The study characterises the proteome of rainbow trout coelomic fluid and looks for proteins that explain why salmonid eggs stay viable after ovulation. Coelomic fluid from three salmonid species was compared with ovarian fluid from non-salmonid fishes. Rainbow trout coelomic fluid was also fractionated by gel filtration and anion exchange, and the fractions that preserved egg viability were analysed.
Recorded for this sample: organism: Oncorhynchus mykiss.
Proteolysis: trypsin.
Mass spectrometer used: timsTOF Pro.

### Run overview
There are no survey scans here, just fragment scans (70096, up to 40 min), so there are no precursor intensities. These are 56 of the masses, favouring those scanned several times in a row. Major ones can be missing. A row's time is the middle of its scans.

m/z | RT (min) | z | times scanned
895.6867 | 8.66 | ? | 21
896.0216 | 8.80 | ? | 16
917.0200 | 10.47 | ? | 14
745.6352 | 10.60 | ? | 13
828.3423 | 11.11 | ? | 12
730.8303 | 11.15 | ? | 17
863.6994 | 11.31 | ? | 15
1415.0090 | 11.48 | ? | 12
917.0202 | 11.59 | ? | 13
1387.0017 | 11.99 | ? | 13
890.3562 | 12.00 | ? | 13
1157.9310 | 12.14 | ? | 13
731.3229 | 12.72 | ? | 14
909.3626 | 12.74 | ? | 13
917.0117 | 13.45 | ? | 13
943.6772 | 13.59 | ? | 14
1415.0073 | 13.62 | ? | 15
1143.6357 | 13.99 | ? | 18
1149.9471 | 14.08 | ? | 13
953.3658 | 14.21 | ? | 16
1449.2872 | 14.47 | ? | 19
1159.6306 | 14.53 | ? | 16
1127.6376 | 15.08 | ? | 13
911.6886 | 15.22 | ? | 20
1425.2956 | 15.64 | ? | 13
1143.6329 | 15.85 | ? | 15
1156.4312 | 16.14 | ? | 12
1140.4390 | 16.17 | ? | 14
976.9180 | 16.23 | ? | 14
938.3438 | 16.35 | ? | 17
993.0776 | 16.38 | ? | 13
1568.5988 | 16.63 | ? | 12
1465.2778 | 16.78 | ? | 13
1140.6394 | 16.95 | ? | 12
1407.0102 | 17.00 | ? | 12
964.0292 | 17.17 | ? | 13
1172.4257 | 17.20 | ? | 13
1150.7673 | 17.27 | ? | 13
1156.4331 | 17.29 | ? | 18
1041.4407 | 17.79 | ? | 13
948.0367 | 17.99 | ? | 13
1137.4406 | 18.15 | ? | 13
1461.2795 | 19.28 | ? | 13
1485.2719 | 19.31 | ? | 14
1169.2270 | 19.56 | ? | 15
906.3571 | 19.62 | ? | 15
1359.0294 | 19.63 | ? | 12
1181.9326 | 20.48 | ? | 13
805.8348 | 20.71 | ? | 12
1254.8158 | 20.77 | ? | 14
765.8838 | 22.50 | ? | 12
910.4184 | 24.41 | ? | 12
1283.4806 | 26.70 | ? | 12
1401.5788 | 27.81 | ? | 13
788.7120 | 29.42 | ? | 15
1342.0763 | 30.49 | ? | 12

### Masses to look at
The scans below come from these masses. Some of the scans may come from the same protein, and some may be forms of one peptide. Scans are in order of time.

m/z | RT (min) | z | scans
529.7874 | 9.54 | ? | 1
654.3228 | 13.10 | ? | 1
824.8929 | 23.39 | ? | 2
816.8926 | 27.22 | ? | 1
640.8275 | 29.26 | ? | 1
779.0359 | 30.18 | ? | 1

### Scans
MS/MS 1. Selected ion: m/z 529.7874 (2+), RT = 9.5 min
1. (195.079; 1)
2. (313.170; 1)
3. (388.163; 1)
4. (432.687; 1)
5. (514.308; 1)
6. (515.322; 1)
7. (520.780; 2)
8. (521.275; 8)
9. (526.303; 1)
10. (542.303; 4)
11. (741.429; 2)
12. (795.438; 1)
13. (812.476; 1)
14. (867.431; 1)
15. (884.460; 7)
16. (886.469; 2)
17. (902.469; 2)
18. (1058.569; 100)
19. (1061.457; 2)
Possible identities:
  RGGASLINDR [90%]
Peak labels: 1058.569 prec | 521.275 prec-NH3²⁺ | 884.460 b(9) | 542.303 b(6) | 520.780 prec-H2O²⁺ | 902.469 y(9) | 867.431 b(9)-NH3 | 514.308 a(6)

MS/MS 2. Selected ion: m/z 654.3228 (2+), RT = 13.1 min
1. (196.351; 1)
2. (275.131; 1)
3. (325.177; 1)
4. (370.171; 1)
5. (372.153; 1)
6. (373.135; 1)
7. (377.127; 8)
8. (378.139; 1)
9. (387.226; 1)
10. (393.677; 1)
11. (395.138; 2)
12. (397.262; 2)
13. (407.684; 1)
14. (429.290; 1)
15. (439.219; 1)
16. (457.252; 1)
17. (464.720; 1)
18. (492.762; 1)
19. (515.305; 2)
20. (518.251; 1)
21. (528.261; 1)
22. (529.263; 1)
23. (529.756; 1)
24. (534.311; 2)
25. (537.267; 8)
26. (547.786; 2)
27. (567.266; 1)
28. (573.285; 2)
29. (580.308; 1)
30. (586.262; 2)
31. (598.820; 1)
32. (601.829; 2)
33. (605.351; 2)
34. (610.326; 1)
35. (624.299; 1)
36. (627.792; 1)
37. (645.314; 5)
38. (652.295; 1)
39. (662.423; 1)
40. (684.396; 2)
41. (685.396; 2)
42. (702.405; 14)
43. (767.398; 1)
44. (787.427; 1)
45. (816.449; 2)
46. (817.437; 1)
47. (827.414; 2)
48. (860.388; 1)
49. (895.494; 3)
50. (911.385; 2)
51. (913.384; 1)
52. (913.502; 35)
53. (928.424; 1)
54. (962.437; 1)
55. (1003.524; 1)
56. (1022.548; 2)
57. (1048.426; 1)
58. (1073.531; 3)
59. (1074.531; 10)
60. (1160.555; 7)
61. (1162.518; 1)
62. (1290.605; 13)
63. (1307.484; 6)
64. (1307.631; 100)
Possible identities:
  FSC[+57.0215]PNPAHHLK [99%]
Peak labels: 1307.631 prec | 913.502 y(8) | 702.405 y(6) | 537.267 y(9)²⁺ | 377.127 b(3)-H2O | 1160.555 y(10) | 645.314 prec-H2O²⁺ | 1073.531 y(9) | 605.351 y(5) | 395.138 b(3) | 534.311 y(4) | 816.449 y(7) | 911.385 b(8) | 397.262 y(3) | 457.252 y(8)²⁺

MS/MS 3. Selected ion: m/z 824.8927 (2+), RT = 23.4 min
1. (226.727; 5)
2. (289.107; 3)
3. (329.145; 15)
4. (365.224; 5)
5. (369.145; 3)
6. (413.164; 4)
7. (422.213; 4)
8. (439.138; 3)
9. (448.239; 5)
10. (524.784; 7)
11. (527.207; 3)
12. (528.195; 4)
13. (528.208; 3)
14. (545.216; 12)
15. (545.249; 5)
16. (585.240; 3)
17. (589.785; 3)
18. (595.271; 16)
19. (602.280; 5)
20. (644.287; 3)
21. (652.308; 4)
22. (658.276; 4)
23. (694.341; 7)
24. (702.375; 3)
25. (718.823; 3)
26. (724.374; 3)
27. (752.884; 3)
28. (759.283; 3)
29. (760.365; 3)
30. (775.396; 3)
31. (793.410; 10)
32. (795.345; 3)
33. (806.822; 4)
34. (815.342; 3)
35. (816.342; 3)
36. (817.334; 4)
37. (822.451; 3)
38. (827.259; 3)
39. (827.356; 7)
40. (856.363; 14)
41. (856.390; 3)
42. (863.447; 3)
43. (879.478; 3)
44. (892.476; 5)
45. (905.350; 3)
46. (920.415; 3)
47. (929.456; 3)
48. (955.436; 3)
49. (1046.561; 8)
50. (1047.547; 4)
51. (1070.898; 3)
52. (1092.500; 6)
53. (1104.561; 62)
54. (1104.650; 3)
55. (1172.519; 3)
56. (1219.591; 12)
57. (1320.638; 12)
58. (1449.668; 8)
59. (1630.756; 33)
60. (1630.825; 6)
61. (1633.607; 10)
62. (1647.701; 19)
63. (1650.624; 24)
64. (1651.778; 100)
Possible identities:
  AQETDPDVVVM[+15.9949]ATEK [99%]
Peak labels: 1104.561 y(10) | 595.271 y(5) | 329.145 b(3) | 856.363 b(8) | 1219.591 y(11) | 545.216 b(5) | 1320.638 y(12) | 793.410 y(7) | 1449.668 y(13) | 694.341 y(6) | 448.239 y(4) | 892.476 y(8) | 528.195 b(5)-NH3 | 652.308 y(12)-NH3²⁺ | 413.164 b(4)-NH3 | 527.207 b(5)-H2O | 955.436 b(9) | 775.396 y(7)-H2O

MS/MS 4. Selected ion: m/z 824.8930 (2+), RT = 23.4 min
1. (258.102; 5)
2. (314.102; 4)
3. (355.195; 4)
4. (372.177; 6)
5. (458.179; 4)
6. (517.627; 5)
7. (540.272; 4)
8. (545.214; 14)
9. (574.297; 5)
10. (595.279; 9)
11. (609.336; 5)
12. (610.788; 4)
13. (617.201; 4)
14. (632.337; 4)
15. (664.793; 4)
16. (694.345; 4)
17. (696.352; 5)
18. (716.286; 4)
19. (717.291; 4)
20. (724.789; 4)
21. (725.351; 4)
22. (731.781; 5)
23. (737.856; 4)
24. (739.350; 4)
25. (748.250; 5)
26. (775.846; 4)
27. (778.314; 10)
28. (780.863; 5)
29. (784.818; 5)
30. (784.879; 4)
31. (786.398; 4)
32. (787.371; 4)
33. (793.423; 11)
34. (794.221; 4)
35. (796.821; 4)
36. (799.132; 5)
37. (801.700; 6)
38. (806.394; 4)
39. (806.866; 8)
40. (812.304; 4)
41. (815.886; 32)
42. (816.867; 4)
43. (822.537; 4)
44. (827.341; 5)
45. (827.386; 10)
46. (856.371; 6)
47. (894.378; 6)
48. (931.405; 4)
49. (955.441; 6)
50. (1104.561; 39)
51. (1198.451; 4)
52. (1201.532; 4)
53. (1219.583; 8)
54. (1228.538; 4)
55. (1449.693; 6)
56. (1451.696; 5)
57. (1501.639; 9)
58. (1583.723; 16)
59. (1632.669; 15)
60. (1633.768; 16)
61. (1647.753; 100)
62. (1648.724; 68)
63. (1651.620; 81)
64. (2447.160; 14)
The same precursor as scan 3 and at about the same time. Recurring here: scan 3's b(8), b(9), y(5), y(6), y(7), y(10), y(11) and y(13).
Possible identities:
  AQETDPDVVVM[+15.9949]ATEK [99%]
Peak labels: 1104.561 y(10) | 815.886 prec-H2O²⁺ | 545.214 b(5) | 793.423 y(7) | 595.279 y(5) | 1219.583 y(11) | 1449.693 y(13) | 856.371 b(8) | 955.441 b(9) | 780.863 y(14)-NH3²⁺ | 1201.532 b(11) | 694.345 y(6) | 725.351 y(13)²⁺

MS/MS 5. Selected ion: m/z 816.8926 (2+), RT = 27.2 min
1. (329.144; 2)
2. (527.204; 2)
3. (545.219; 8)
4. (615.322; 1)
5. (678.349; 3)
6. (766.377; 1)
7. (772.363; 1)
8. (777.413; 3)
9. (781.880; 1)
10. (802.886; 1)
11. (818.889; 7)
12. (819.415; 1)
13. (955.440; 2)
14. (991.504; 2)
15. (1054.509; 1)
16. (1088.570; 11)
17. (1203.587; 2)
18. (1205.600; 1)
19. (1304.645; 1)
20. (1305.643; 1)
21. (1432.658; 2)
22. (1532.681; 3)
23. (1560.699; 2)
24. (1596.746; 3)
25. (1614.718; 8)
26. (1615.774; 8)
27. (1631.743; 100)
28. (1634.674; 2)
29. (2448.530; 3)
Against scan 3, the neutral mass is about 16.00 Da lighter. Shared peaks include scan 3's b(3), b(5) and b(9). Moved by the same mass: scan 3's y(6) to 678.349, y(7) to 777.413, y(10) to 1088.570, y(11) to 1203.587, y(12) to 1304.645.
Possible identities:
  AQETDPDVVVMATEK [99%]
Peak labels: 1088.570 y(10) | 545.219 b(5) | 777.413 y(7) | 678.349 y(6) | 329.144 b(3) | 991.504 y(9) | 527.204 b(5)-H2O | 1203.587 y(11) | 955.440 b(9) | 1305.643 y(12) isotope | 1304.645 y(12) | 1054.509 b(10) | 772.363 y(14)-H2O²⁺

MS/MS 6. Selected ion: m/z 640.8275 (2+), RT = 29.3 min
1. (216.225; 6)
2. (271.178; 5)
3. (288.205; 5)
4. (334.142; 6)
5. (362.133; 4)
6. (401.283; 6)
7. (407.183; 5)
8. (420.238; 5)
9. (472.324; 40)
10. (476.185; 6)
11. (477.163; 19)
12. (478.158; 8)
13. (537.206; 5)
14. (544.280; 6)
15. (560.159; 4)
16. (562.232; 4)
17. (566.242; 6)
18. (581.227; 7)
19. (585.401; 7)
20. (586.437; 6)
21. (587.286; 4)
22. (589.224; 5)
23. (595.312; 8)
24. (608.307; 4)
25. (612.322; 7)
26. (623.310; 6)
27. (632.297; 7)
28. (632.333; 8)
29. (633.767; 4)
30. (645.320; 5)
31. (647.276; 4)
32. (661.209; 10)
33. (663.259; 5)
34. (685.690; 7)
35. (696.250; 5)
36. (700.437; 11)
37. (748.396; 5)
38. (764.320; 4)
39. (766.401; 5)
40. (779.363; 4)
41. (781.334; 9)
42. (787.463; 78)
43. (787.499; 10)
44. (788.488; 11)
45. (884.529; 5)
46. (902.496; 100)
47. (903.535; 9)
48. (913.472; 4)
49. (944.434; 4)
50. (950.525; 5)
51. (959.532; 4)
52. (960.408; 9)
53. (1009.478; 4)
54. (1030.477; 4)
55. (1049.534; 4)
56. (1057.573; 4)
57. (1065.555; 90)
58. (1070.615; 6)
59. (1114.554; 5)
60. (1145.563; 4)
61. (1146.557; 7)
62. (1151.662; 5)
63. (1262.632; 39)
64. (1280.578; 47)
Possible identities:
  TNYDSDIALIR [99%]
Peak labels: 902.496 y(8) | 1065.555 y(9) | 787.463 y(7) | 472.324 y(4) | 477.163 b(4)-NH3 | 700.437 y(6) | 585.401 y(5) | 581.227 b(5) | 401.283 y(3) | 476.185 b(4)-H2O | 696.250 b(6) | 271.178 y(2)-NH3 | 288.205 y(2) | 362.133 b(3)-NH3

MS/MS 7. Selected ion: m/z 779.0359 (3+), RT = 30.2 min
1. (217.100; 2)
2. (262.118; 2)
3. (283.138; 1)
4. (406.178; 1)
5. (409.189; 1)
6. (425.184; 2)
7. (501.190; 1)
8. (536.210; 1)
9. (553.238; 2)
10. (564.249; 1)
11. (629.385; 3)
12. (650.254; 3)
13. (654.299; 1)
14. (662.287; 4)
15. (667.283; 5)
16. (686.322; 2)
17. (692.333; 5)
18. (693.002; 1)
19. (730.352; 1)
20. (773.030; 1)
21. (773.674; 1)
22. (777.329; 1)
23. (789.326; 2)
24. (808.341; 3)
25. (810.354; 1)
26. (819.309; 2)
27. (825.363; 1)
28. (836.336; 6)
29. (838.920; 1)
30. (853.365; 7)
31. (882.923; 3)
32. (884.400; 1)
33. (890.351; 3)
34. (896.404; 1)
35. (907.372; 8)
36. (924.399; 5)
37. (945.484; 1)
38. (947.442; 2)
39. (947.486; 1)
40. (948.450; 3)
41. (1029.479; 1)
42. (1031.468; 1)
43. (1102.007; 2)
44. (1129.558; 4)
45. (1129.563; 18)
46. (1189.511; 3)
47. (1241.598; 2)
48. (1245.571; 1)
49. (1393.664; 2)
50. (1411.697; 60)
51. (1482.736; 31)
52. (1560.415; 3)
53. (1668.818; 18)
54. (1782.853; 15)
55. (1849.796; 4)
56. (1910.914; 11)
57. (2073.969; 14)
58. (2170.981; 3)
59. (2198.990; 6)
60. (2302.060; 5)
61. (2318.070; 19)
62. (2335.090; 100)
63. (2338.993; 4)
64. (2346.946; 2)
Possible identities:
  FNYQNWAPGQPSNSDHFVVK [90%]
Peak labels: 2335.090 prec | 1411.697 y(13) | 1482.736 y(14) | 1129.563 y(10) | 1668.818 y(15) | 1782.853 y(16) | 2073.969 y(18) | 1910.914 y(17) | 907.372 b(7)-NH3 | 853.365 b(6) | 836.336 b(6)-NH3 | 667.283 b(5) | 924.399 b(7) | 2170.981 b(19)-H2O | 650.254 b(5)-NH3 | 629.385 y(5) | 882.923 y(16)-H2O²⁺ | 1189.511 b(10)-NH3 | 947.442 y(17)-NH3²⁺ | 262.118 b(2) | 425.184 b(3) | 553.238 b(4) | 825.363 a(6) | 283.138 int(PGQ) | 536.210 b(4)-NH3 | 773.030 prec-H2O³⁺ | 896.404 a(7) | 501.190 int(PSNSD) | 945.484 y(8)

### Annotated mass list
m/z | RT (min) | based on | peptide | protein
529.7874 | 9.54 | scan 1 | RGGASLINDR | Uncharacterized protein (A0A8C7SFA9)
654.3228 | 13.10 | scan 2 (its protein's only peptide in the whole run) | FSC[+57.0215]PNPAHHLK | Complement factor H (A0A8C7PCW0) (rests on one peptide)
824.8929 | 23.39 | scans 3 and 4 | AQETDPDVVVM[+15.9949]ATEK | Uncharacterized protein (A0A8C7SFA9)
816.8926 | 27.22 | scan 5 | AQETDPDVVVMATEK | Uncharacterized protein (A0A8C7SFA9)
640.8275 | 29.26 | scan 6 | TNYDSDIALIR | Uncharacterized protein (A0A8C7SFA9)
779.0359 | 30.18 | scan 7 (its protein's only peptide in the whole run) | FNYQNWAPGQPSNSDHFVVK | Galactose-specific lectin nattectin (A0ABM3EF82) (rests on one peptide)

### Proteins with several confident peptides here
- Scans 1, 3, 4, 5 and 6: 3 peptides of Uncharacterized protein (A0A8C7SFA9, Oncorhynchus mykiss). These scans cover residues 1490-1499, 1528-1542 and 1559-1569 of its 1724 residues.